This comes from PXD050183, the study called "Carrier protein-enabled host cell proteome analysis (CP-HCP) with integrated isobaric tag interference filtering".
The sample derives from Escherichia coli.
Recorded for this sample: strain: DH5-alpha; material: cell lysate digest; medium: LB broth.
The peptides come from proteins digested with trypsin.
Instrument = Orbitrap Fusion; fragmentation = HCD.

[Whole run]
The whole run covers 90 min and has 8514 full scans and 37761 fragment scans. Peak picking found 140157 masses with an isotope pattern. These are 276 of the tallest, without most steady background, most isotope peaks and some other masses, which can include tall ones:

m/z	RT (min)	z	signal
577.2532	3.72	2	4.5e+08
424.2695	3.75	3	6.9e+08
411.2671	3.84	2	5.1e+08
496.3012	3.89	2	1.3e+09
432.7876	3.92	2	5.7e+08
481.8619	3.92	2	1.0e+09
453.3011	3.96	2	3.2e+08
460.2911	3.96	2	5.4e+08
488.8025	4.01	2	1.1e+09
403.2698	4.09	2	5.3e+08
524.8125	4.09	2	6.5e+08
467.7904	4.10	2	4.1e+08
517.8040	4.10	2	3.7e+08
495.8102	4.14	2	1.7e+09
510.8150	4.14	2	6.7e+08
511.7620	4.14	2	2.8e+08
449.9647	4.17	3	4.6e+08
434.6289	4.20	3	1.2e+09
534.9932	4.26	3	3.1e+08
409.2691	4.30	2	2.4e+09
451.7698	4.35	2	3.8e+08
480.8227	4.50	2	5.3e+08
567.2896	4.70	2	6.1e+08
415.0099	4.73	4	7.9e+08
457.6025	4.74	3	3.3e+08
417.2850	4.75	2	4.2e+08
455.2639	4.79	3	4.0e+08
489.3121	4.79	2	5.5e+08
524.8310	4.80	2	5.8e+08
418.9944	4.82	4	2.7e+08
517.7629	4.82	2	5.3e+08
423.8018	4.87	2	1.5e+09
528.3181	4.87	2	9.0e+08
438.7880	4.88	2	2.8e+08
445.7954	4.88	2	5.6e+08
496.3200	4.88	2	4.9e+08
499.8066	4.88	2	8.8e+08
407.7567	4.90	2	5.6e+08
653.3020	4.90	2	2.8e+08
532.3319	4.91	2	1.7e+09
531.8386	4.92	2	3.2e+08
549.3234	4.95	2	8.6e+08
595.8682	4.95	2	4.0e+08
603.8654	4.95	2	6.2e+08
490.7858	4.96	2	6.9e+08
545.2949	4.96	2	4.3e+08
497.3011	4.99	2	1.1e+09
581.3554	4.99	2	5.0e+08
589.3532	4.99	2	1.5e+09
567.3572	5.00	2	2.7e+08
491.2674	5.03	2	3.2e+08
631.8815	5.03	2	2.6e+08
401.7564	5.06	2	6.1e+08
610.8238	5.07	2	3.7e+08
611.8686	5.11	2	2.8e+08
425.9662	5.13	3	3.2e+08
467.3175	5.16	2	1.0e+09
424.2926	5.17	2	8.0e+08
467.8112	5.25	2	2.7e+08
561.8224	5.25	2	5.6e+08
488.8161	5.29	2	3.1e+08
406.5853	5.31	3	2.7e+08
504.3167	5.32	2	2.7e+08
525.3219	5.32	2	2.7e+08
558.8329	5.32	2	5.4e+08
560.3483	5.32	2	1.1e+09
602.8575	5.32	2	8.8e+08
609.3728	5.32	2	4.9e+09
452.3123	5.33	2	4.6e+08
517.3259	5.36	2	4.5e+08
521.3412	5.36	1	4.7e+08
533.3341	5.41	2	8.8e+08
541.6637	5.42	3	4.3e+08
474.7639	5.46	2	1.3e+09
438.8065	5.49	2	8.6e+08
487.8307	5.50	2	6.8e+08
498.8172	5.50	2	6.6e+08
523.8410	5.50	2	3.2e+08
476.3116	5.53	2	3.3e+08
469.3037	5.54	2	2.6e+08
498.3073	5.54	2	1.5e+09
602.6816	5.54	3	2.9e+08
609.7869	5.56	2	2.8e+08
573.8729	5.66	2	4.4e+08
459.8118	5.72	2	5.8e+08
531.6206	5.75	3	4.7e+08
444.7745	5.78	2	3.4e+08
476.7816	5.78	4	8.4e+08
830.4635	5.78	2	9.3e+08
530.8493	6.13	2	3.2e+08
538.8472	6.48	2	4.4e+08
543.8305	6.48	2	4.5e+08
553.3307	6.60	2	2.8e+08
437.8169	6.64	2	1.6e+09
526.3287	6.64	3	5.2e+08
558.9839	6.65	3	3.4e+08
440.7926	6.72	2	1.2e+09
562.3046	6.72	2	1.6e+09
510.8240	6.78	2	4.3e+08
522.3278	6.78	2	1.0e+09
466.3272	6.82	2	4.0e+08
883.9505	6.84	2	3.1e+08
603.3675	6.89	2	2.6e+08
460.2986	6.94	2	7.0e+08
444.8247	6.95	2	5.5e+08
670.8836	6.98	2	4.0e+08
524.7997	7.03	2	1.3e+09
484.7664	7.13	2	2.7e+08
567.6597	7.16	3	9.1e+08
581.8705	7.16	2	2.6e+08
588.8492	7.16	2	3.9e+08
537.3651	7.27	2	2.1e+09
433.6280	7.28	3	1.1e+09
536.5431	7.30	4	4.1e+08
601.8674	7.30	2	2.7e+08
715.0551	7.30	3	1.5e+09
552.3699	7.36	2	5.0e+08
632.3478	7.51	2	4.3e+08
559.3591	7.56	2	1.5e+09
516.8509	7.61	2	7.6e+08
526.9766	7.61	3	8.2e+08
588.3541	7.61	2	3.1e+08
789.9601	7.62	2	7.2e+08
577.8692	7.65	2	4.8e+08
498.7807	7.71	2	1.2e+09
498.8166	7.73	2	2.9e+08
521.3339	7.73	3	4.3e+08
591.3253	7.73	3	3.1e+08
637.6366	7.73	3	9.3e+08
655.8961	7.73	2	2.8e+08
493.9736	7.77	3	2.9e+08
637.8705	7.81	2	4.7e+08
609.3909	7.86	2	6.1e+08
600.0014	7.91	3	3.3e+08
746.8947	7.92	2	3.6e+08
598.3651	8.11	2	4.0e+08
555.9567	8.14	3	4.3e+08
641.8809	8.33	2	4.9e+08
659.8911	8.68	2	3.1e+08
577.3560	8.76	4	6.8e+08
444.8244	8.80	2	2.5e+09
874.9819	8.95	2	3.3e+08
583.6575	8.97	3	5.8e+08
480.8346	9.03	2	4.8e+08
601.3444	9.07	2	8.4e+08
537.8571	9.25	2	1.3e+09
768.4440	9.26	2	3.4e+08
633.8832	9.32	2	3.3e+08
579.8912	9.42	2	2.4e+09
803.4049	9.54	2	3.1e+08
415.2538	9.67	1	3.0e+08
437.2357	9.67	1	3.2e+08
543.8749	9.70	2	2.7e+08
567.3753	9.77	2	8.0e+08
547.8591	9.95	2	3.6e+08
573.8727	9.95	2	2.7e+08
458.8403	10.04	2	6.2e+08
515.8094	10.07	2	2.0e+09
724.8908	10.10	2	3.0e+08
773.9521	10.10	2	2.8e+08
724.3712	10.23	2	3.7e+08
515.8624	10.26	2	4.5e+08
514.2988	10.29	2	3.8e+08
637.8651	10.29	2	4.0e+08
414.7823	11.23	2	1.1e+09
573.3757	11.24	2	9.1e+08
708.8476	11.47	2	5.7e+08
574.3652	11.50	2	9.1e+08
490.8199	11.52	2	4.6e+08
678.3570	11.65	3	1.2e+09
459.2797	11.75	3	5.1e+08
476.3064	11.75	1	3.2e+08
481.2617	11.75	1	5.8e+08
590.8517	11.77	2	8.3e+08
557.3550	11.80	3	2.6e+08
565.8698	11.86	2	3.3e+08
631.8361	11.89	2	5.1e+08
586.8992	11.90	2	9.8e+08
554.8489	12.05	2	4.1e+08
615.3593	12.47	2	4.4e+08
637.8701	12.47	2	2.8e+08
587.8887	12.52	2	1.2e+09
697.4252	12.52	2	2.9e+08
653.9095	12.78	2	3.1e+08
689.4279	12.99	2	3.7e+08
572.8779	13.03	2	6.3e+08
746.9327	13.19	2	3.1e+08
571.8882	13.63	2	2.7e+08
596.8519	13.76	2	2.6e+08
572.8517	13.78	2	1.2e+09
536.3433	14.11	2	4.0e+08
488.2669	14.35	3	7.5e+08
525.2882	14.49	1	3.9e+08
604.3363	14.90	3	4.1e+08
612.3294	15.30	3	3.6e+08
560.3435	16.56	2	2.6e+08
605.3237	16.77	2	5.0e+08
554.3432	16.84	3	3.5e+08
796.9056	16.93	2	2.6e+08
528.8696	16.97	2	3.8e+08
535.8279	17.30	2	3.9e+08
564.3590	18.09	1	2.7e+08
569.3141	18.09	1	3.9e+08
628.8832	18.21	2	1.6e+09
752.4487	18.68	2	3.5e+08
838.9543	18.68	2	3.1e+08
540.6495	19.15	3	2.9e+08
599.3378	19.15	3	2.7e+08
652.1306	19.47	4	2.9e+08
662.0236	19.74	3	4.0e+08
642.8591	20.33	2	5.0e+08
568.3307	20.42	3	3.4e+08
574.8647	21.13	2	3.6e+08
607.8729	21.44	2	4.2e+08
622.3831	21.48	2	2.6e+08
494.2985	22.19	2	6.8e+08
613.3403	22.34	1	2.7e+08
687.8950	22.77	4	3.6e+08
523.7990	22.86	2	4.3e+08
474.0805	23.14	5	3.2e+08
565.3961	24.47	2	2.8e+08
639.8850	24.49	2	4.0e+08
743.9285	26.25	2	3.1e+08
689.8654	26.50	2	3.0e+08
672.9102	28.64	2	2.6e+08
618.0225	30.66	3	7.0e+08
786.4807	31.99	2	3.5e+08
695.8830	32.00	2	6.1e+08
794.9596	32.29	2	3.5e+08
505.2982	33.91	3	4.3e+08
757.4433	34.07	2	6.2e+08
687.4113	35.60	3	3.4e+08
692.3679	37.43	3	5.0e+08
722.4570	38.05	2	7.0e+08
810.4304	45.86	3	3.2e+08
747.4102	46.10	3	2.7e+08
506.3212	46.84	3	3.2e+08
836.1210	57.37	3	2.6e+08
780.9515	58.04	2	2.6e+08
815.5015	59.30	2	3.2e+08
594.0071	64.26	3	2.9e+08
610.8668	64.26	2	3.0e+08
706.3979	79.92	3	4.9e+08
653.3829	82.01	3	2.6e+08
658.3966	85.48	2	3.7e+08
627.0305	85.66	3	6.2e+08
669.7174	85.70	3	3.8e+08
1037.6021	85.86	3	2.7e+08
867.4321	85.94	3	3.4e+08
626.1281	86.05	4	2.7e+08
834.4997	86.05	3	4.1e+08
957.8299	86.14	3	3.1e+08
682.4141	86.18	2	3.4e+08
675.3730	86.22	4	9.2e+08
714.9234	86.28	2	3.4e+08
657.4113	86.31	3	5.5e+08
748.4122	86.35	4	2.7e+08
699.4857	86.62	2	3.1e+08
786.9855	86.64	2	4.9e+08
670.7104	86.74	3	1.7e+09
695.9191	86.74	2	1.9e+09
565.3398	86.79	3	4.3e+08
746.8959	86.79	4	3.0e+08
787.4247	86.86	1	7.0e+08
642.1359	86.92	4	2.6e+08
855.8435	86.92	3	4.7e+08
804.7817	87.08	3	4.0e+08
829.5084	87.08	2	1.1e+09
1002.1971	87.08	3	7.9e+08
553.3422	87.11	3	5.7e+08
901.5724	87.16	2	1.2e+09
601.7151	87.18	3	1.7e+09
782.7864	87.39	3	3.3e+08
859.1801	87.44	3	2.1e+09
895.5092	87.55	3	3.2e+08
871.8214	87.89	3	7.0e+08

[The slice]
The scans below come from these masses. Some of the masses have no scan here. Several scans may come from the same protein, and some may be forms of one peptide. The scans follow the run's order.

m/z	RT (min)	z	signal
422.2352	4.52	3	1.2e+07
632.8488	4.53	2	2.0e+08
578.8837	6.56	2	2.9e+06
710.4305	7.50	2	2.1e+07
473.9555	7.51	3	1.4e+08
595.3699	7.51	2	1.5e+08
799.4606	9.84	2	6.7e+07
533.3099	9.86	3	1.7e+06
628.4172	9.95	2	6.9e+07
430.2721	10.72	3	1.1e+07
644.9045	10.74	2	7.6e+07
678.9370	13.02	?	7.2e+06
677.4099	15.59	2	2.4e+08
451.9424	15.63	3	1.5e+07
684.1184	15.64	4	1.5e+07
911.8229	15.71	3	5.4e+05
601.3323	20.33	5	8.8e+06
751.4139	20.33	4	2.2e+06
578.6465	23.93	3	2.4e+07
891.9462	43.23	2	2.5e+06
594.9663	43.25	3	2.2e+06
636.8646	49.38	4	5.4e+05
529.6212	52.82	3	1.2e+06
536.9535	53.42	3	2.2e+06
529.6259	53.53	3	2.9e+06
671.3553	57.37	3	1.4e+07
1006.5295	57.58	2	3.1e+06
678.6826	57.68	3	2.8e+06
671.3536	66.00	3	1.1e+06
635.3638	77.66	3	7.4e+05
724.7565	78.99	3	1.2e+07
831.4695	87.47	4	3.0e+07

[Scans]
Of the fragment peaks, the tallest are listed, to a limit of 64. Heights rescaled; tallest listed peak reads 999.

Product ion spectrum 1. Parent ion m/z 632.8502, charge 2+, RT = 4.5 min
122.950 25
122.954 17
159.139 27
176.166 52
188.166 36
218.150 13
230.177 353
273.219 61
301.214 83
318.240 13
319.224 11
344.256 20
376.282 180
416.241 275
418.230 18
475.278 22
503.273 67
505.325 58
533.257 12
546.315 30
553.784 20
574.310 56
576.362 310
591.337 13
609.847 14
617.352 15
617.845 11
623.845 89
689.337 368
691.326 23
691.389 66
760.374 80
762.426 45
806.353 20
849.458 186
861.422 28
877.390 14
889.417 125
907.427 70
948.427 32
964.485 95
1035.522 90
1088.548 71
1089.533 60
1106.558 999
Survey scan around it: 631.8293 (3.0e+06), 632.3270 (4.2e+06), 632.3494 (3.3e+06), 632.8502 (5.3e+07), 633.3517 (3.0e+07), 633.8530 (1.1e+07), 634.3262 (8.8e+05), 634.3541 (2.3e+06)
Rank 1: (tmt)-ADSADAEK(tmt)
Match confidence: 99%
Source protein: Isocitrate dehydrogenase [NADP] (icd, P08200)
Matched peaks:
273.219: a1
301.214: b1
376.282: y1
416.241: b2
475.278: a3
503.273: b3
505.325: y2
546.315: a4
574.310: b4
576.362: y3
623.845: precursor-H2O^2
689.337: b5
691.389: y4
760.374: b6
762.426: y5
849.458: y6
861.422: a7
889.417: b7
964.485: y7

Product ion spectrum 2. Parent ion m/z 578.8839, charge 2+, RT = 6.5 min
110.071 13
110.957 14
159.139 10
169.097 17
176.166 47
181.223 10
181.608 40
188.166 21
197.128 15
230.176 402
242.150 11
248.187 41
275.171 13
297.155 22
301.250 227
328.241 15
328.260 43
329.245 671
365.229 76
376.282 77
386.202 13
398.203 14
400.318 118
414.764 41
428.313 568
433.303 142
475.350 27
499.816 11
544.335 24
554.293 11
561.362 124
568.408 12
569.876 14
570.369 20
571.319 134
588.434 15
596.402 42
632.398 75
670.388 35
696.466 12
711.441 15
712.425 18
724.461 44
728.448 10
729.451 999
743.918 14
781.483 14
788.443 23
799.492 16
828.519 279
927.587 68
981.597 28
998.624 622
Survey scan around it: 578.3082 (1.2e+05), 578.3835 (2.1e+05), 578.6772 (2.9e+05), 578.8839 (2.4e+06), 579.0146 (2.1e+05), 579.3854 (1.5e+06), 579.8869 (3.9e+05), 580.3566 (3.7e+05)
Rank 1: (tmt)-VVPAQGK(tmt)
Match confidence: 99%
Source protein: Isocitrate dehydrogenase [NADP] (icd, P08200)
Matched peaks:
169.097: internal-PA
197.128: internal-VP
301.250: a1
329.245: b1
365.229: y5^2
376.282: y1
400.318: a2
414.764: y6^2
428.313: b2
433.303: y2
544.335: y3-NH3
561.362: y3
568.408: a4
569.876: precursor-H2O^2
570.369: precursor-NH3^2
596.402: b4
632.398: y4
696.466: a5
712.425: y5-NH3
724.461: b5
729.451: y5
781.483: b6
828.519: y6

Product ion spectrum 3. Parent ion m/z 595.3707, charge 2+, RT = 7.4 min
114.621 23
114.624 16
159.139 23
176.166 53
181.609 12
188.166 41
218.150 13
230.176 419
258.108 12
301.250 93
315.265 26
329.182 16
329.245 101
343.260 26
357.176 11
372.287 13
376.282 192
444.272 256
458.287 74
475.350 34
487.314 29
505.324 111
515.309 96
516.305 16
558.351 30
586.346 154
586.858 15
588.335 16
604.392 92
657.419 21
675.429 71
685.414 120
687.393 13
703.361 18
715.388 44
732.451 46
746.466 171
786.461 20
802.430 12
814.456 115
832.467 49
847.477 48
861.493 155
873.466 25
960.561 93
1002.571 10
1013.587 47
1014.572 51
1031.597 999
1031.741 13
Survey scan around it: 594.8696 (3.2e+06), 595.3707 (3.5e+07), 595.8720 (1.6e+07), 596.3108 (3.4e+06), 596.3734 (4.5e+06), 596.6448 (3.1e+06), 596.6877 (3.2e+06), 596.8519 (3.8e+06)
Rank 1: (tmt)-VDAAVEK(tmt)
Match confidence: 99%
Source protein: Isocitrate dehydrogenase [NADP] (icd, P08200)
Matched peaks:
301.250: a1
329.245: b1
376.282: y1
444.272: b2
487.314: a3
505.324: y2
515.309: b3
558.351: a4
586.346: b4
586.858: precursor-NH3^2
604.392: y3
657.419: y4-H2O
675.429: y4
685.414: b5
746.466: y5
786.461: a6
814.456: b6
861.493: y6

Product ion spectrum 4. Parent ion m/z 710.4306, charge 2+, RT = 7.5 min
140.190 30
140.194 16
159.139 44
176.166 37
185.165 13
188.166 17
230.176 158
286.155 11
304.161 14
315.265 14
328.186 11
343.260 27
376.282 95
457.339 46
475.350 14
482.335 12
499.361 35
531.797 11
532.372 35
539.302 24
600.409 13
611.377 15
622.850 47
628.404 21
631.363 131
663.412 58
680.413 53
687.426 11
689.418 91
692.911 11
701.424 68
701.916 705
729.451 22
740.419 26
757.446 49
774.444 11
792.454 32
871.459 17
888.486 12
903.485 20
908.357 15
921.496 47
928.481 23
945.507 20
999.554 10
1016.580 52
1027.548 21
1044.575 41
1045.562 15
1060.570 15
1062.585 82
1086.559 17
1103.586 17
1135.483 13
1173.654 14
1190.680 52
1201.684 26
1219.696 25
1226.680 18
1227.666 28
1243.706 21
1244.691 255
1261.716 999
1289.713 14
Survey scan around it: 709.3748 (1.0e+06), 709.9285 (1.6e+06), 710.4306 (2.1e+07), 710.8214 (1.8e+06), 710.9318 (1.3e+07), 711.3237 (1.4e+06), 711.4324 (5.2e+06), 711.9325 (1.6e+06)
Rank 1: (tmt)-LREEMGVK(tmt)
Match confidence: 99%
Source protein: Isocitrate dehydrogenase [NADP] (icd, P08200)
Matched peaks:
315.265: a1
343.260: b1
376.282: y1
457.339: y2-H2O
475.350: y2
482.335: b2-NH3
499.361: b2
532.372: y3
539.302: y7^2
600.409: a3
611.377: b3-NH3
628.404: b3
663.412: y4
701.424: precursor-H2O^2
701.916: precursor-NH3^2
729.451: a4
740.419: b4-NH3
757.446: b4
774.444: y5-H2O
792.454: y5
871.459: b5-NH3
888.486: b5
903.485: y6-H2O
921.496: y6
928.481: b6-NH3
945.507: b6
1016.580: a7
1027.548: b7-NH3
1044.575: b7
1060.570: y7-NH3

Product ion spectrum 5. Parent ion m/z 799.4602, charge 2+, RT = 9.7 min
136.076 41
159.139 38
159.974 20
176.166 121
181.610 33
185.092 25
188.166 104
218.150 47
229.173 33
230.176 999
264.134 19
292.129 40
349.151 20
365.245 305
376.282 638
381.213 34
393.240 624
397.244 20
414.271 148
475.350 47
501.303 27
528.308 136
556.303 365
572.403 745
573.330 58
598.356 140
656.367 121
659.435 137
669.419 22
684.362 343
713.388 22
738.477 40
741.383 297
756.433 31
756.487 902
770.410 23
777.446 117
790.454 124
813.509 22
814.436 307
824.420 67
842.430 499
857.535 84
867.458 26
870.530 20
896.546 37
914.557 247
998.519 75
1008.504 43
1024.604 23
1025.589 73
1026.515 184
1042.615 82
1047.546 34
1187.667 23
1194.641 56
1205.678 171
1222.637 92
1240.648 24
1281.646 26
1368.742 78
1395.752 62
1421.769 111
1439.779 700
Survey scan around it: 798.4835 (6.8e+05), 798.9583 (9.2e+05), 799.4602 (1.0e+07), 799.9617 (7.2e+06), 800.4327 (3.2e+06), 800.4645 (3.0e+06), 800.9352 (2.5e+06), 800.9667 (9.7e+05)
Rank 1: (tmt)-YYQGTPSPVK(tmt)
Match confidence: 99%
Source protein: Isocitrate dehydrogenase [NADP] (icd, P08200)
Matched peaks:
136.076: imm Y
185.092: internal-PS
264.134: internal-YQ-CO
292.129: internal-YQ
349.151: internal-YQG
365.245: a1
376.282: y1
393.240: b1
475.350: y2
528.308: a2
556.303: b2
572.403: y3
656.367: a3
659.435: y4
684.362: b3
713.388: a4
738.477: y5-H2O
741.383: b4
756.487: y5
790.454: precursor-H2O^2
814.436: a5
824.420: b5-H2O
842.430: b5
857.535: y6
896.546: y7-H2O
914.557: y7
998.519: a7
1008.504: b7-H2O
1024.604: y8-H2O
1025.589: y8-NH3
1026.515: b7
1042.615: y8
1187.667: y9-H2O
1194.641: a9
1205.678: y9
1222.637: b9

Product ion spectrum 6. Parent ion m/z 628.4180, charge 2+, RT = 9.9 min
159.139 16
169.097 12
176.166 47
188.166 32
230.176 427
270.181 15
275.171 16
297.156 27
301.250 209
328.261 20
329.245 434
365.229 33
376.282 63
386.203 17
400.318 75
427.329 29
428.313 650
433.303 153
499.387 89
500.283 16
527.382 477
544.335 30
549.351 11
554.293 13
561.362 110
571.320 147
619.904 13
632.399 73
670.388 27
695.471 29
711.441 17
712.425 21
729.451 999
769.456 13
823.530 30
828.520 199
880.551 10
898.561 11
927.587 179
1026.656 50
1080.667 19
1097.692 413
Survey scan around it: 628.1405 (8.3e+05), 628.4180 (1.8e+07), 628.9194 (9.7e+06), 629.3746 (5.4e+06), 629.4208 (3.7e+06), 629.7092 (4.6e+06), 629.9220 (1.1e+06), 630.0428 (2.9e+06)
Against scan 2, the neutral mass is about 99.07 Da heavier. The peaks in common include that scan's b2, y1, y2, y3, y4, y5, y5^2 and y6. Shifted by that mass: scan 2's b4 to 695.471 (b5 here), b5 to 823.530 (b6 here), b6 to 880.551 (b7 here).
Rank 1: (tmt)-VVVPAQGK(tmt)
Match confidence: 99%
Source protein: Isocitrate dehydrogenase [NADP] (icd, P08200)
Matched peaks:
169.097: internal-PA
297.156: internal-PAQ
301.250: a1
329.245: b1
365.229: y5^2
376.282: y1
400.318: a2
428.313: b2
433.303: y2
499.387: a3
527.382: b3
544.335: y3-NH3
561.362: y3
619.904: precursor-NH3^2
632.399: y4
695.471: b5
712.425: y5-NH3
729.451: y5
823.530: b6
828.520: y6
880.551: b7
927.587: y7

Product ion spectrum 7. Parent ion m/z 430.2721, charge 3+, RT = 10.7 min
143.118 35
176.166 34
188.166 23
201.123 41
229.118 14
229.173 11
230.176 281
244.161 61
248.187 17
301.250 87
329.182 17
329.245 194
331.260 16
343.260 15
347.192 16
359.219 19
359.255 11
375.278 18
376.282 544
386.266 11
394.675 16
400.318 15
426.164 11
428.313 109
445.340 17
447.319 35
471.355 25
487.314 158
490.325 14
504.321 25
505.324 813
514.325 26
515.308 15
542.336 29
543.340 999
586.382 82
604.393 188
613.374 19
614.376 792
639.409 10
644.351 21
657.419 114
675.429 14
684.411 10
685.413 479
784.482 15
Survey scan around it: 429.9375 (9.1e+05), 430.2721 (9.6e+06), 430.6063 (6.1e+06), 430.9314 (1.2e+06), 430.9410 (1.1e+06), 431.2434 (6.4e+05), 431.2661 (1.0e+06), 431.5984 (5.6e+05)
Compared with scan 3, the neutral mass is about 99.07 Da heavier. Recurring here: scan 3's b1, y1, y2, y3 and y4. Shifted by that mass: that scan's b2 to 543.340 (b3 here), b3 to 614.376 (b4 here), b4 to 685.413 (b5 here), b5 to 784.482 (b6 here).
Rank 1: (tmt)-VVDAAVEK(tmt)
Match confidence: 99%
Source protein: Isocitrate dehydrogenase [NADP] (icd, P08200)
Matched peaks:
244.161: y2-H2O^2
301.250: a1
329.245: b1
359.255: y1-NH3
376.282: y1
400.318: a2
428.313: b2
487.314: y2-H2O
505.324: y2
543.340: b3
586.382: y3-H2O
604.393: y3
614.376: b4
657.419: y4-H2O
675.429: y4
685.413: b5
784.482: b6

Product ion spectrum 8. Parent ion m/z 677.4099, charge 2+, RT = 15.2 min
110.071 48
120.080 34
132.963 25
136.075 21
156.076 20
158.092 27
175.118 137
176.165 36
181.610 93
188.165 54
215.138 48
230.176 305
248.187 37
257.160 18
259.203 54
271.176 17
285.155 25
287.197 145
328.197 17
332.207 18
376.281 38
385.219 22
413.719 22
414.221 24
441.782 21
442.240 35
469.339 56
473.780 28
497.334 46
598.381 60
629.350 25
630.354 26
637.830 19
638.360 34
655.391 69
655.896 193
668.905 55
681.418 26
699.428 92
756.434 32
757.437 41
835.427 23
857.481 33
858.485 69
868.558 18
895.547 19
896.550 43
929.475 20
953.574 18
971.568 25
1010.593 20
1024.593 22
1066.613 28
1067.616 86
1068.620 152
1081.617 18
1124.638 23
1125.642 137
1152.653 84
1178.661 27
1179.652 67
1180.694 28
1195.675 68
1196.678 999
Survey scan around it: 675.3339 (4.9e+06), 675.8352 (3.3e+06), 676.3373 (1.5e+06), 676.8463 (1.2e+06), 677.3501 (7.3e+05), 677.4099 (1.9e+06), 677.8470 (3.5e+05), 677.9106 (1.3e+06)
Rank 1: (tmt)-GPLTTPVGGGIR
Match confidence: 99%
Source protein: Isocitrate dehydrogenase [NADP] (icd, P08200)
Matched peaks:
158.092: y1-NH3
175.118: y1
271.176: y2-NH3
285.155: internal-GGGI
287.197: b1
328.197: y7^2
385.219: y4-NH3
442.240: y5-NH3
469.339: a3
497.334: b3
598.381: b4
638.360: y7-NH3
655.391: y7
668.905: precursor-NH3^2
681.418: b5-H2O
699.428: b5
756.434: y8
857.481: y9
895.547: b7
1066.613: b10
1067.616: y11

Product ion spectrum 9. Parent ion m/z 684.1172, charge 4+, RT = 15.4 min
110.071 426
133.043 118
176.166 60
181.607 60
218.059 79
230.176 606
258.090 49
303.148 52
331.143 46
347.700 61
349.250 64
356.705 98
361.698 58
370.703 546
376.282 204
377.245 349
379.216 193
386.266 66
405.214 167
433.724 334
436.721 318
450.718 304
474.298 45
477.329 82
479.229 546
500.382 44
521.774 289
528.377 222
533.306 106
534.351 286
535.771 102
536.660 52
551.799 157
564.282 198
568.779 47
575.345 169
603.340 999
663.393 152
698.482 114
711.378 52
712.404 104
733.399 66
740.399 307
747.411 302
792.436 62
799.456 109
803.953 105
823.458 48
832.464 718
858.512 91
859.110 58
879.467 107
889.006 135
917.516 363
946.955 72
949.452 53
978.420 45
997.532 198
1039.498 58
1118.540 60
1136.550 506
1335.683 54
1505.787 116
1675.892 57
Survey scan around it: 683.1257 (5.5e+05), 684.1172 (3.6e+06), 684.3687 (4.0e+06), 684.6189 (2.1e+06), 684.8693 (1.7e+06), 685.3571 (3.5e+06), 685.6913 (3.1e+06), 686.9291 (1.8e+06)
Rank 1: (tmt)-FPEHC(cam)GIGIK(tmt)PC(cam)SEEGTK(tmt)
Match confidence: 99%
Source protein: Isocitrate dehydrogenase [NADP] (icd, P08200)
Matched peaks:
110.071: imm H
133.043: imm C(cam)
218.059: internal-C(cam)G
258.090: internal-PC(cam)
331.143: internal-C(cam)GI
349.250: a1
361.698: b4-H2O^2
370.703: b4^2
376.282: y1
377.245: b1
450.718: b5^2
474.298: b2
477.329: y2
479.229: b6^2
528.377: internal-GIK(tmt)
533.306: b10^3
534.351: y3
535.771: b7^2
564.282: b8^2
568.779: y8^2
575.345: a3
603.340: b3
663.393: y4
712.404: a4
740.399: b4
747.411: y9^2
792.436: y5
799.456: b10^2
803.953: y10^2
823.458: y11-H2O^2
832.464: y11^2
879.467: y6
889.006: y12^2
917.516: y13^2
997.532: y14^2
1039.498: y7
1118.540: y8-H2O
1136.550: y8

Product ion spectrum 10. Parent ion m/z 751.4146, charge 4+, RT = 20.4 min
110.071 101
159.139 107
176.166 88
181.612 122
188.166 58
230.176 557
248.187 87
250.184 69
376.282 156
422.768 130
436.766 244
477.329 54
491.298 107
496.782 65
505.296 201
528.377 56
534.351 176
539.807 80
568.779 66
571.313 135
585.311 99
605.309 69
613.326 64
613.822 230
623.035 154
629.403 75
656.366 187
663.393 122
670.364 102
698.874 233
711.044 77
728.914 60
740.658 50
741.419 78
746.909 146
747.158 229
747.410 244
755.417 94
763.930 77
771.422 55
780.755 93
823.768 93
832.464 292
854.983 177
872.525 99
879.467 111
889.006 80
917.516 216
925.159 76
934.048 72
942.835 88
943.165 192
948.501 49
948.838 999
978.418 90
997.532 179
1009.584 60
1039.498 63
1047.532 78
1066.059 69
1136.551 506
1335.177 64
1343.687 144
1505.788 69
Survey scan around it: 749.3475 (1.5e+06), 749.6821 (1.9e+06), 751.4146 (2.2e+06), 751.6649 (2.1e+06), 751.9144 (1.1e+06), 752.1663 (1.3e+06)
Relative to scan 9, this peptide measures about 269.19 Da heavier. The peaks in common include scan 9's y7, y8, y8^2, y9^2, y11^2, y12^2, y13^2 and y14^2. Moved by the same mass, divided by the ion's charge: scan 9's b3 to 872.525 (b5 here), b4 to 1009.584 (b6 here), b4^2 to 505.296 (b6^2 here), b5^2 to 585.311 (b7^2 here), b6^2 to 613.822 (b8^2 here).
Rank 1: (tmt)-IRFPEHC(cam)GIGIK(tmt)PC(cam)SEEGTK(tmt)
Match confidence: 99%
Source protein: Isocitrate dehydrogenase [NADP] (icd, P08200)
Matched peaks:
110.071: imm H
250.184: b2^2
376.282: y1
436.766: b5^2
477.329: y2
496.782: b6-NH3^2
505.296: b6^2
528.377: internal-GIK(tmt)
534.351: y3
568.779: y8^2
585.311: b7^2
605.309: b8-NH3^2
613.822: b8^2
623.035: b12^3
629.403: b3-NH3
663.393: y4
670.364: b9^2
698.874: b10^2
711.044: y15^3
746.909: precursor-H2O^4
747.158: precursor-NH3^4
747.410: y9^2
755.417: b11^2
780.755: b16^3
823.768: b17^3
832.464: y11^2
872.525: b5
879.467: y6
889.006: y12^2
917.516: y13^2
934.048: b12^2
997.532: y14^2
1009.584: b6
1039.498: y7
1066.059: y15^2
1136.551: y8

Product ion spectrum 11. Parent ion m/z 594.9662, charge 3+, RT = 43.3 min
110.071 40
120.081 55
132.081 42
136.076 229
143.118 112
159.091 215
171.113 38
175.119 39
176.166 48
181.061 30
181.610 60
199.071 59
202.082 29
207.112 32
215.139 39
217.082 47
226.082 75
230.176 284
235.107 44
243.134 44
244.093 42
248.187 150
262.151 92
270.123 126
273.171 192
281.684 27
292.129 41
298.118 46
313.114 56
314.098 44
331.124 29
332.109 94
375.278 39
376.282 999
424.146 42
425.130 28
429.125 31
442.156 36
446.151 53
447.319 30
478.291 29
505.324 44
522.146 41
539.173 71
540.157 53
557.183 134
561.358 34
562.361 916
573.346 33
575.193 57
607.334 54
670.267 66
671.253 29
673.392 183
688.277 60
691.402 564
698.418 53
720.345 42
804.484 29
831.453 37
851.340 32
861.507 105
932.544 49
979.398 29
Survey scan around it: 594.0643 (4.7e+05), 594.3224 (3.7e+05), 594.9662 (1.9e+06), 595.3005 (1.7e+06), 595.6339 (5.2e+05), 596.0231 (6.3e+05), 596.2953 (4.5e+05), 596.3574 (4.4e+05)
Rank 1: ENSEDIYAGIEWK(tmt)
Match confidence: 99%
Source protein: Isocitrate dehydrogenase [NADP] (icd, P08200)
Matched peaks:
136.076: imm Y
143.118: internal-GI-CO
159.091: imm W
171.113: internal-GI
199.071: internal-SE-H2O
202.082: internal-NS
207.112: internal-YA-CO
215.139: internal-IE-CO
217.082: internal-SE
226.082: b2-H2O
235.107: internal-YA
243.134: internal-IE
244.093: b2
273.171: y2-NH3^2
281.684: y2^2
292.129: internal-YAG
313.114: b3-H2O
314.098: b3-NH3
331.124: b3
332.109: internal-SED
376.282: y1
442.156: b4-H2O
446.151: internal-NSED
557.183: b5-H2O
562.361: y2
575.193: b5
670.267: b6-H2O
671.253: b6-NH3
673.392: y3-H2O
688.277: b6
691.402: y3
804.484: y4
851.340: b7
861.507: y5
932.544: y6
979.398: b9

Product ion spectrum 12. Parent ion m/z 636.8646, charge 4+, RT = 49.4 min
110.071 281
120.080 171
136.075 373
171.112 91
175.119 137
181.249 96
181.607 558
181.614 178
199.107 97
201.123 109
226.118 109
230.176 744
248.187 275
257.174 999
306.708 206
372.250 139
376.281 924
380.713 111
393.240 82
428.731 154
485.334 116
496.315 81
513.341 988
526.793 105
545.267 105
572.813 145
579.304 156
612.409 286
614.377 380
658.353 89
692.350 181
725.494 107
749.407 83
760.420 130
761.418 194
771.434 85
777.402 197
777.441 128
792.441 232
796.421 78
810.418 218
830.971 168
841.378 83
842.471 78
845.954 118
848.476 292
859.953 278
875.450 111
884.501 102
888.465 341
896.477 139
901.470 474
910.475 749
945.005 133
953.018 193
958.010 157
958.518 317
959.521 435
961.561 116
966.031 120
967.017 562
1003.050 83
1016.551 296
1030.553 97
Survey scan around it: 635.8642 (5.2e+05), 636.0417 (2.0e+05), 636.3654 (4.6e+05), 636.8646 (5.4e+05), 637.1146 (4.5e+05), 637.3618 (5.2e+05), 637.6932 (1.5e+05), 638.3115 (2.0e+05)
Rank 1: (tmt)-AAIEYAIANDRDSVTLVHK(tmt)
Match confidence: 99%
Source protein: Isocitrate dehydrogenase [NADP] (icd, P08200)
Matched peaks:
110.071: imm H
136.075: imm Y
201.123: internal-VT
257.174: y2^2
306.708: y3^2
372.250: b2
376.281: y1
485.334: b3
496.315: y2-NH3
513.341: y2
612.409: y3
614.377: b4
725.494: y4
777.441: b5
792.441: y12^2
810.418: b13^2
848.476: b6
859.953: b14^2
884.501: y14^2
901.470: b15-H2O^2
910.475: b15^2
958.010: b16-H2O^2
958.518: b16-NH3^2
961.561: b7
966.031: y15^2
967.017: b16^2
1016.551: b17^2
1030.553: y16^2

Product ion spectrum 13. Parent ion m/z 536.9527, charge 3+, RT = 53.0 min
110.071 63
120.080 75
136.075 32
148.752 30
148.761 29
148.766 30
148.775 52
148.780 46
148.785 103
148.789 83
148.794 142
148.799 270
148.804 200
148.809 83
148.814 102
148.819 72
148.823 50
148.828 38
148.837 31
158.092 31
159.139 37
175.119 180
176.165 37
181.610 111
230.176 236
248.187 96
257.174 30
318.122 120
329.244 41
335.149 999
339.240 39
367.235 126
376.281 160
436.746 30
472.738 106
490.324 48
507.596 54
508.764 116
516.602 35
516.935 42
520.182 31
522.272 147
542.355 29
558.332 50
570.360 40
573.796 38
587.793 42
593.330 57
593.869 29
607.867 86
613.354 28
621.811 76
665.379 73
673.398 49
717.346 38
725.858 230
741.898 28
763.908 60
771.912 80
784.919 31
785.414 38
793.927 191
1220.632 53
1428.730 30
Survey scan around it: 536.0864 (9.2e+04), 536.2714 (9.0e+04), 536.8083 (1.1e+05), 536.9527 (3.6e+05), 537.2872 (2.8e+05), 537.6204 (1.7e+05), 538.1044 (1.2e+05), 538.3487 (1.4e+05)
Rank 1: (tmt)-HPELTDMVIFR with a sodium ion in place of a proton (+21.982 Da); the site is not settled
Match confidence: 90%
Source protein: Isocitrate dehydrogenase [NADP] (icd, P08200)
Matched peaks:
110.071: imm H
120.080: imm F
158.092: y1-NH3
175.119: y1
339.240: a1
367.235: b1
472.738: b6^2
508.764: y8^2
587.793: b8^2
593.330: b3
621.811: y10^2
665.379: y5

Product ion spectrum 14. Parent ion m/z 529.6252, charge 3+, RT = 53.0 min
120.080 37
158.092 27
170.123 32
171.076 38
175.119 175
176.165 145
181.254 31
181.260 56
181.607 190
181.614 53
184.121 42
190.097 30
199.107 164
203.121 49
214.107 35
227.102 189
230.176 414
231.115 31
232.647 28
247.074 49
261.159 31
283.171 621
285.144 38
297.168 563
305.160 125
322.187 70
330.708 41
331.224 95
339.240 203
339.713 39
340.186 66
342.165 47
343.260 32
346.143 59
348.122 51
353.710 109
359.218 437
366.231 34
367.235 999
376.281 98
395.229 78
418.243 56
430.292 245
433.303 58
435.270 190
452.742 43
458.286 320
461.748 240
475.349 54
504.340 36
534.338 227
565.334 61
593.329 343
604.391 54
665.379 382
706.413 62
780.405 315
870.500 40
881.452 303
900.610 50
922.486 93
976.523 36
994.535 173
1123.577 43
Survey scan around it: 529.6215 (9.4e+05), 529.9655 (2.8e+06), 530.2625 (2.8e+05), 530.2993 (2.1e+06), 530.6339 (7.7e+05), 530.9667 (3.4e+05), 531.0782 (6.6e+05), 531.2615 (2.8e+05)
Against scan 13, this peptide measures about 21.98 Da lighter. Recurring here: that scan's b1, b3, y1 and y5. Shifted by that mass, divided by the ion's charge: that scan's b6^2 to 461.748.
Rank 1: (tmt)-HPELTDMVIFR
Match confidence: 99%
Source protein: Isocitrate dehydrogenase [NADP] (icd, P08200)
Matched peaks:
120.080: imm F
158.092: y1-NH3
175.119: y1
184.121: b1^2
199.107: internal-PE-CO
203.121: internal-MV-CO
227.102: internal-PE
231.115: internal-MV
232.647: b2^2
247.074: internal-DM
261.159: internal-IF
297.168: b3^2
305.160: y2-NH3
322.187: y2
339.240: a1
340.186: internal-PEL
346.143: internal-DMV
348.122: internal-TDM
353.710: b4^2
367.235: b1
395.229: b5-H2O^2
418.243: y3-NH3
435.270: y3
452.742: b6-H2O^2
461.748: b6^2
534.338: y4
565.334: a3
593.329: b3
665.379: y5
706.413: b4
780.405: y6
881.452: y7
922.486: b6
976.523: y8-H2O
994.535: y8
1123.577: y9

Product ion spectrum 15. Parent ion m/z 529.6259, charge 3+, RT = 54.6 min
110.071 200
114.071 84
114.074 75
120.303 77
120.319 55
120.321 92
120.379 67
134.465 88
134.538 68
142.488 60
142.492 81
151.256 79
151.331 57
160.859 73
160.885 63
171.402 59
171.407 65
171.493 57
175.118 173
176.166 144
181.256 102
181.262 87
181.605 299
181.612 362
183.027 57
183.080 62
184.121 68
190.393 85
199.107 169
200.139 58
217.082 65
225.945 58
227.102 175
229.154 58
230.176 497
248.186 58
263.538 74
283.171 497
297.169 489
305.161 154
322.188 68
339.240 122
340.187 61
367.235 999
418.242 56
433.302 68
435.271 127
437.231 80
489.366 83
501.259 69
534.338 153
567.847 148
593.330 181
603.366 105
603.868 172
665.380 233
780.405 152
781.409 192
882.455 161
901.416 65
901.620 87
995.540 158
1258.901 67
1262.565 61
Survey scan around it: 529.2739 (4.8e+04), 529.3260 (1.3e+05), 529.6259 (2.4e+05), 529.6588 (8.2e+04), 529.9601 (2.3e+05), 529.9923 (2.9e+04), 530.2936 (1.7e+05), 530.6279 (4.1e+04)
Same precursor as scan 14, but 2 min later. The peaks in common include scan 14's b3, b3^2, y1, y2, y3, y4, y5 and y6.
Rank 1: (tmt)-HPELTDMVIFR
Match confidence: 99%
Source protein: Isocitrate dehydrogenase [NADP] (icd, P08200)
Matched peaks:
110.071: imm H
175.118: y1
184.121: b1^2
297.169: b3^2
305.161: y2-NH3
322.188: y2
339.240: a1
340.187: internal-PEL
367.235: b1
418.242: y3-NH3
435.271: y3
534.338: y4
593.330: b3
665.380: y5
780.405: y6

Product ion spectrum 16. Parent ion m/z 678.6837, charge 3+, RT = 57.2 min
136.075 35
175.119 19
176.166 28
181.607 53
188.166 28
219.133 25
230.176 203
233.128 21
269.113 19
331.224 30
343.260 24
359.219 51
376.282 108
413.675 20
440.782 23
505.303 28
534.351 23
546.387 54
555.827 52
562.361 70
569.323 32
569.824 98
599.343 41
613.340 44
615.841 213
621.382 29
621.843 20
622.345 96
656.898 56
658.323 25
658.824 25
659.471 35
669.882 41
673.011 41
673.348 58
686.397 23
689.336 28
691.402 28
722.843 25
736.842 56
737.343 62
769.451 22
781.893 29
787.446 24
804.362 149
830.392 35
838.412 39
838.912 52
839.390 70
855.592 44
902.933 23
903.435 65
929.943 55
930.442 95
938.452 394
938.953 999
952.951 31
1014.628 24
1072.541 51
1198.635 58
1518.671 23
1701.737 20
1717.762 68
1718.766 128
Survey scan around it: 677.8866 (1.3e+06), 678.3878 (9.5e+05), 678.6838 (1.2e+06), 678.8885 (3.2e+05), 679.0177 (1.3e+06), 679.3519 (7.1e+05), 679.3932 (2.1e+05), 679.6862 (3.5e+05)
Rank 1: unassigned

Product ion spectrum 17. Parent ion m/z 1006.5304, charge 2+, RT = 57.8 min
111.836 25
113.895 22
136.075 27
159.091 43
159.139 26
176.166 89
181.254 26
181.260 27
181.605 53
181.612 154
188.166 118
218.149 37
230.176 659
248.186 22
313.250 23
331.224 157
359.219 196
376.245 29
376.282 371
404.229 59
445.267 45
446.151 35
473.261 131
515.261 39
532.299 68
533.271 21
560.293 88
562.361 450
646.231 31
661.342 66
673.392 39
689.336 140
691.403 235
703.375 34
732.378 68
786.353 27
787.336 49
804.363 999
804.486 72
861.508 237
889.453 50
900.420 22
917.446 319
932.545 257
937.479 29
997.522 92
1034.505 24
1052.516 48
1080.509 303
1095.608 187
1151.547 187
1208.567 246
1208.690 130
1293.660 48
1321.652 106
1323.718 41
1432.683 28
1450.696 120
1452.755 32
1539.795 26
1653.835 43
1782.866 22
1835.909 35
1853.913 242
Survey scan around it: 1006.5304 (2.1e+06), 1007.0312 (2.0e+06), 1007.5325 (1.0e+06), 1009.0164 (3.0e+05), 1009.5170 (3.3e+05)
Compared with scan 11, this peptide measures about 229.17 Da heavier. The peaks in common include that scan's y1, y2, y3, y4, y5 and y6. Shifted by that mass: scan 11's b2 to 473.261, b3 to 560.293, b5 to 804.363, b6 to 917.446, b7 to 1080.509.
Rank 1: (tmt)-ENSEDIYAGIEWK(tmt)
Match confidence: 99%
Source protein: Isocitrate dehydrogenase [NADP] (icd, P08200)
Matched peaks:
136.075: imm Y
159.091: imm W
331.224: a1
359.219: b1
376.282: y1
445.267: a2
446.151: internal-NSED
473.261: b2
532.299: a3
560.293: b3
562.361: y2
661.342: a4
673.392: y3-H2O
689.336: b4
691.403: y3
786.353: b5-H2O
787.336: b5-NH3
804.363: b5
804.486: y4
861.508: y5
889.453: a6
900.420: b6-NH3
917.446: b6
932.545: y6
997.522: precursor-H2O^2
1052.516: a7
1080.509: b7
1095.608: y7
1151.547: b8
1208.567: b9
1208.690: y8
1293.660: a10
1321.652: b10
1323.718: y9
1432.683: b11-H2O
1450.696: b11
1452.755: y10
1539.795: y11
1653.835: y12

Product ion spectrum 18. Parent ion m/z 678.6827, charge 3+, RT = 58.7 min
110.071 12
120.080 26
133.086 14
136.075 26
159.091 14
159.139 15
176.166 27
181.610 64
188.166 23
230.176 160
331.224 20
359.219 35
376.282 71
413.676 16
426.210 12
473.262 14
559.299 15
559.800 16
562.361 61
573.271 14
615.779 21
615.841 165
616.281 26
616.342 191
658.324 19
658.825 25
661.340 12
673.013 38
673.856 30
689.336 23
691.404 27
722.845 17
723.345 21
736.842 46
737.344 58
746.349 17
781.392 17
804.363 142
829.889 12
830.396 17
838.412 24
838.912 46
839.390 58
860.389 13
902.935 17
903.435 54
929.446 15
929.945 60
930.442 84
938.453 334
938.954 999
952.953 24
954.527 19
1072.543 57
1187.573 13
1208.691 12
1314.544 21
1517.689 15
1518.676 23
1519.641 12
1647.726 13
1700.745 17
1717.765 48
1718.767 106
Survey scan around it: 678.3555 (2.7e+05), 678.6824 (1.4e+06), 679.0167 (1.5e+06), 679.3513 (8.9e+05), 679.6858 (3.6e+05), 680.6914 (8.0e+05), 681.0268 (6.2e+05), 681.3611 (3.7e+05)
Rank 1: not identified

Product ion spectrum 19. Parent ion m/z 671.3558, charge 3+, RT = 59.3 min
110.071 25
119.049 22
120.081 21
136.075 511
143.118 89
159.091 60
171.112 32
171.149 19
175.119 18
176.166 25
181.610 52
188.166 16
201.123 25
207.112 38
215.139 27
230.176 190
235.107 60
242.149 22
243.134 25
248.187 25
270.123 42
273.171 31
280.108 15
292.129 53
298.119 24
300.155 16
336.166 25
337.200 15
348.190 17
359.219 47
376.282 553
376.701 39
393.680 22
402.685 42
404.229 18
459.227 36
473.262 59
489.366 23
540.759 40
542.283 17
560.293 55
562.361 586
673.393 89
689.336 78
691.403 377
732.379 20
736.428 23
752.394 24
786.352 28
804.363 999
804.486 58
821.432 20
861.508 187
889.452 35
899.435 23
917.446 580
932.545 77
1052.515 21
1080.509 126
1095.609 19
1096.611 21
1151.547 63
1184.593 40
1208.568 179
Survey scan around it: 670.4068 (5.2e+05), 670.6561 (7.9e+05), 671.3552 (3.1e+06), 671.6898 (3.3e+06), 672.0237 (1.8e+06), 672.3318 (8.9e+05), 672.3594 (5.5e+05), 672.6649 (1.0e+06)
Same neutral mass as scan 17, at another charge, but 2 min later. The peaks in common include scan 17's b9, y1, y2, y3, y4, y5, y6 and y7.
Rank 1: (tmt)-ENSEDIYAGIEWK(tmt)
Match confidence: 99%
Source protein: Isocitrate dehydrogenase [NADP] (icd, P08200)
Matched peaks:
136.075: imm Y
143.118: internal-GI-CO
159.091: imm W
171.112: internal-GI
207.112: internal-YA-CO
215.139: internal-IE-CO
235.107: internal-YA
242.149: internal-AGI
243.134: internal-IE
273.171: y2-NH3^2
292.129: internal-YAG
300.155: internal-GIE
337.200: y3-H2O^2
359.219: b1
376.282: y1
473.262: b2
542.283: b3-H2O
560.293: b3
562.361: y2
673.393: y3-H2O
689.336: b4
691.403: y3
786.352: b5-H2O
804.363: b5
804.486: y4
861.508: y5
889.452: a6
899.435: b6-H2O
917.446: b6
932.545: y6
1052.515: a7
1080.509: b7
1095.609: y7
1096.611: y7 isotope
1151.547: b8
1208.568: b9

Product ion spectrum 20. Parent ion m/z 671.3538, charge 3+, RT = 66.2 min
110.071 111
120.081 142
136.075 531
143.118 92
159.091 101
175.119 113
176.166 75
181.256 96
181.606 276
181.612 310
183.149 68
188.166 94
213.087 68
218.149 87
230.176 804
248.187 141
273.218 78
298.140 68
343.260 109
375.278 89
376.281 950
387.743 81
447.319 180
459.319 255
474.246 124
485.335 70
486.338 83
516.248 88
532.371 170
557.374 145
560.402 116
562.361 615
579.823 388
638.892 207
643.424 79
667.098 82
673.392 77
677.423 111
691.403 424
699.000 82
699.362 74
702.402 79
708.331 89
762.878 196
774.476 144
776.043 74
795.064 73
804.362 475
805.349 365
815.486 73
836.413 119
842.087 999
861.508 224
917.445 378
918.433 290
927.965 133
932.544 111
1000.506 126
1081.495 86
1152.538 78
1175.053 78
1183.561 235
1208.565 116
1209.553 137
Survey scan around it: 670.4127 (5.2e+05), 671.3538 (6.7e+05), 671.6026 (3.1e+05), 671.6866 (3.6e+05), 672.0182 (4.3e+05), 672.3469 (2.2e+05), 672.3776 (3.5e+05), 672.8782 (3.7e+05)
The same precursor as scan 19, but 7 min later. Shared peaks include scan 19's b5, b6, b9, y1, y2, y3, y5 and y6.
Rank 1: (tmt)-ENSEDIYAGIEWK(tmt)
Match confidence: 99%
Source protein: Isocitrate dehydrogenase [NADP] (icd, P08200)
Matched peaks:
136.075: imm Y
159.091: imm W
376.281: y1
562.361: y2
673.392: y3-H2O
691.403: y3
804.362: b5
861.508: y5
917.445: b6
932.544: y6
1208.565: b9

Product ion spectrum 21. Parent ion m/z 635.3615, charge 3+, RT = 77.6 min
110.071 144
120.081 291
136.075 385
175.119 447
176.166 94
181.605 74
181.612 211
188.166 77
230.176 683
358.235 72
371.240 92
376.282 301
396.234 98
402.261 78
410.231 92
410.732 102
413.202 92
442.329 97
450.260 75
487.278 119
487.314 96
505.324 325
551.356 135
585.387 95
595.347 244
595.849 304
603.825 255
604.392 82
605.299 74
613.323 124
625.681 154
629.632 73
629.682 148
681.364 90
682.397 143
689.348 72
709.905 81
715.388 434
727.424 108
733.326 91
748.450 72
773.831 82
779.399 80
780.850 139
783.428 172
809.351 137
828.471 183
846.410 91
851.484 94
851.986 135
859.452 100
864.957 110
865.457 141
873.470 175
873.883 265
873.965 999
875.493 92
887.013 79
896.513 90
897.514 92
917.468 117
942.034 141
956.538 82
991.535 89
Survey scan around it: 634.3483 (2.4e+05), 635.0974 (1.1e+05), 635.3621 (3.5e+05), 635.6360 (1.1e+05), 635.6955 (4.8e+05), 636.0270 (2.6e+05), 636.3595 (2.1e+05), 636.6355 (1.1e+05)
Rank 1: (tmt)-QELDLYIC(cam)LRPVR
Match confidence: 99%
Source protein: Isocitrate dehydrogenase [NADP] (icd, P08200)
Matched peaks:
136.075: imm Y
175.119: y1
358.235: b1
371.240: y3
487.278: b2
595.347: y9^2
595.849: y9^2 isotope
629.682: precursor-NH3^3
715.388: b4
783.428: y6-NH3
828.471: b5
896.513: y7-NH3
897.514: y7-NH3 isotope
991.535: b6

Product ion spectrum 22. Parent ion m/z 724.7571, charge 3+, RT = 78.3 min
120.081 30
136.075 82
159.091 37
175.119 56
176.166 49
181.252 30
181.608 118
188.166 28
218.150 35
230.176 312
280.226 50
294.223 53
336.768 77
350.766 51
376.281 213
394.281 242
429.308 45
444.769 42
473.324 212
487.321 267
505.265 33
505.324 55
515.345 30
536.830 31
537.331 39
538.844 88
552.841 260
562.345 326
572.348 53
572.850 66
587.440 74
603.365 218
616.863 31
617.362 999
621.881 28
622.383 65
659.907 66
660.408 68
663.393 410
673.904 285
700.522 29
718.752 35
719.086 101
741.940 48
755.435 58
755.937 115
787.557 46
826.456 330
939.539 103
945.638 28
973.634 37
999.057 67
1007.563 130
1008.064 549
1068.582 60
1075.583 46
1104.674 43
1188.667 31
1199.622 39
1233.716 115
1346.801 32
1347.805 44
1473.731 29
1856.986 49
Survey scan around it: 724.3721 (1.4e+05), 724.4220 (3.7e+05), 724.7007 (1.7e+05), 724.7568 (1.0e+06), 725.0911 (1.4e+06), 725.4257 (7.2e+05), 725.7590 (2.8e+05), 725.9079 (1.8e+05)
Rank 1: (tmt)-K(tmt)ISWMEIYTGEK(tmt)
Match confidence: 99%
Source protein: Isocitrate dehydrogenase [NADP] (icd, P08200)
Matched peaks:
136.075: imm Y
159.091: imm W
294.223: b1^2
350.766: b2^2
376.281: y1
394.281: b3^2
487.321: b4^2
505.324: y2
552.841: b5^2
562.345: y3
587.440: b1
617.362: b6^2
663.393: y4
673.904: b7^2
700.522: b2
718.752: precursor-H2O^3
719.086: precursor-NH3^3
755.435: b8^2
787.557: b3
826.456: y5
939.539: y6
945.638: a4
973.634: b4
1068.582: y7
1104.674: b5
1199.622: y8
1233.716: b6
1346.801: b7
1347.805: b7 isotope

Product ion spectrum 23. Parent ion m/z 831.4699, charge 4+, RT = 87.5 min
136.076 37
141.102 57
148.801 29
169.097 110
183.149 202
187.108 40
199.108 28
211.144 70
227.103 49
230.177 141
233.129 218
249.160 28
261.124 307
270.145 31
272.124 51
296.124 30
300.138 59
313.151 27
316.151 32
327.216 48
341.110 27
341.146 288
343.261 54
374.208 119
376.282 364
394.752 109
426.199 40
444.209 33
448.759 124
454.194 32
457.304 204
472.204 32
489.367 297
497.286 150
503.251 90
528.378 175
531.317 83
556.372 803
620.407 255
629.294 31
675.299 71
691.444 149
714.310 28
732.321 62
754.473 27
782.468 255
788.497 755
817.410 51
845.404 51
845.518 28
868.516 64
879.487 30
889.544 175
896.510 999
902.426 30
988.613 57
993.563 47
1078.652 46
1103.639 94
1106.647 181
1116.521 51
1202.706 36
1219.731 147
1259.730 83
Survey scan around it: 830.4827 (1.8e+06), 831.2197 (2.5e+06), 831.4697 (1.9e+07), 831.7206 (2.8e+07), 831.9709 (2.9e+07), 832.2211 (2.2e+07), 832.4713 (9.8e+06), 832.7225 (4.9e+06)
Rank 1: (tmt)-LNVPENPIIPYIEGDGIGVDVTPAMLK(tmt)
Match confidence: 99%
Source protein: Isocitrate dehydrogenase [NADP] (icd, P08200)
Matched peaks:
136.076: imm Y
141.102: internal-PA-CO
169.097: internal-PA
183.149: internal-PI-CO
199.108: internal-TP
211.144: internal-PI
227.103: internal-PE
233.129: internal-PY-CO
261.124: internal-PY
270.145: internal-TPA
272.124: internal-GVD
300.138: internal-PAM
316.151: internal-DVT
341.146: internal-PEN
343.261: b1
374.208: internal-IPY
376.282: y1
394.752: y5^2
457.304: b2
489.367: y2
503.251: internal-PYIE
528.378: a3
556.372: b3
620.407: y3
675.299: internal-PYIEGD
691.444: y4
754.473: a5
782.468: b5
788.497: y5
868.516: a6
879.487: b6-NH3
889.544: y6
896.510: b6
988.613: y7
993.563: b7
1078.652: a8
1103.639: y8
1106.647: b8
1202.706: y9
1219.731: b9
1259.730: y10

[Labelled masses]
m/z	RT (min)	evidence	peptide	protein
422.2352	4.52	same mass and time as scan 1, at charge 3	(tmt)-ADSADAEK(tmt)	icd
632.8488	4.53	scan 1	(tmt)-ADSADAEK(tmt)	icd
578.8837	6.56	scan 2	(tmt)-VVPAQGK(tmt)	icd
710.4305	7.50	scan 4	(tmt)-LREEMGVK(tmt)	icd
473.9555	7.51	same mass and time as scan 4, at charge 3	(tmt)-LREEMGVK(tmt)	icd
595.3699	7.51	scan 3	(tmt)-VDAAVEK(tmt)	icd
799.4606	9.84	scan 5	(tmt)-YYQGTPSPVK(tmt)	icd
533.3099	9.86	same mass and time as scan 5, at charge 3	(tmt)-YYQGTPSPVK(tmt)	icd
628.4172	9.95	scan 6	(tmt)-VVVPAQGK(tmt)	icd
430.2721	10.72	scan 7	(tmt)-VVDAAVEK(tmt)	icd
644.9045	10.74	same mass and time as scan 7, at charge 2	(tmt)-VVDAAVEK(tmt)	icd
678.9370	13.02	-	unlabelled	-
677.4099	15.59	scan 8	(tmt)-GPLTTPVGGGIR	icd
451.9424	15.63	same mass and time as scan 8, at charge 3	(tmt)-GPLTTPVGGGIR	icd
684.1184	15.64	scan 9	(tmt)-FPEHC(cam)GIGIK(tmt)PC(cam)SEEGTK(tmt)	icd
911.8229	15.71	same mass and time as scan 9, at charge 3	(tmt)-FPEHC(cam)GIGIK(tmt)PC(cam)SEEGTK(tmt)	icd
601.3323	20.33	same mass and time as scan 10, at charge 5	(tmt)-IRFPEHC(cam)GIGIK(tmt)PC(cam)SEEGTK(tmt)	icd
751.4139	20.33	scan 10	(tmt)-IRFPEHC(cam)GIGIK(tmt)PC(cam)SEEGTK(tmt)	icd
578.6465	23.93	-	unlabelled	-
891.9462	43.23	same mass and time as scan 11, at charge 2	ENSEDIYAGIEWK(tmt)	icd
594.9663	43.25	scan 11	ENSEDIYAGIEWK(tmt)	icd
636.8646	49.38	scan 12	(tmt)-AAIEYAIANDRDSVTLVHK(tmt)	icd
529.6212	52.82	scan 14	(tmt)-HPELTDMVIFR	icd
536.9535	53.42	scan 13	(tmt)-HPELTDMVIFR with a sodium ion in place of a proton (+21.982 Da) (unlocalised)	icd
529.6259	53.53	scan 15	(tmt)-HPELTDMVIFR	icd
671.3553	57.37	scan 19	(tmt)-ENSEDIYAGIEWK(tmt)	icd
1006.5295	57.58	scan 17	(tmt)-ENSEDIYAGIEWK(tmt)	icd
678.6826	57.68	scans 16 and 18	unlabelled	-
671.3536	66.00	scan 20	(tmt)-ENSEDIYAGIEWK(tmt)	icd
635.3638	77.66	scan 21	(tmt)-QELDLYIC(cam)LRPVR	icd
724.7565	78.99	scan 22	(tmt)-K(tmt)ISWMEIYTGEK(tmt)	icd
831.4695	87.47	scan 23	(tmt)-LNVPENPIIPYIEGDGIGVDVTPAMLK(tmt)	icd

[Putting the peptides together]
- Scans 1, 2, 3, 4, 5, 6, 7, 8, 9, 10, 11, 12, 13, 14, 15, 17, 19, 20, 21, 22 and 23: 16 peptides of Isocitrate dehydrogenase [NADP] (icd, P08200). These scans cover residues 5-12, 21-55, 62-73, 101-112, 120-174, 179-186, 188-207 and 212-230 of its 416 residues.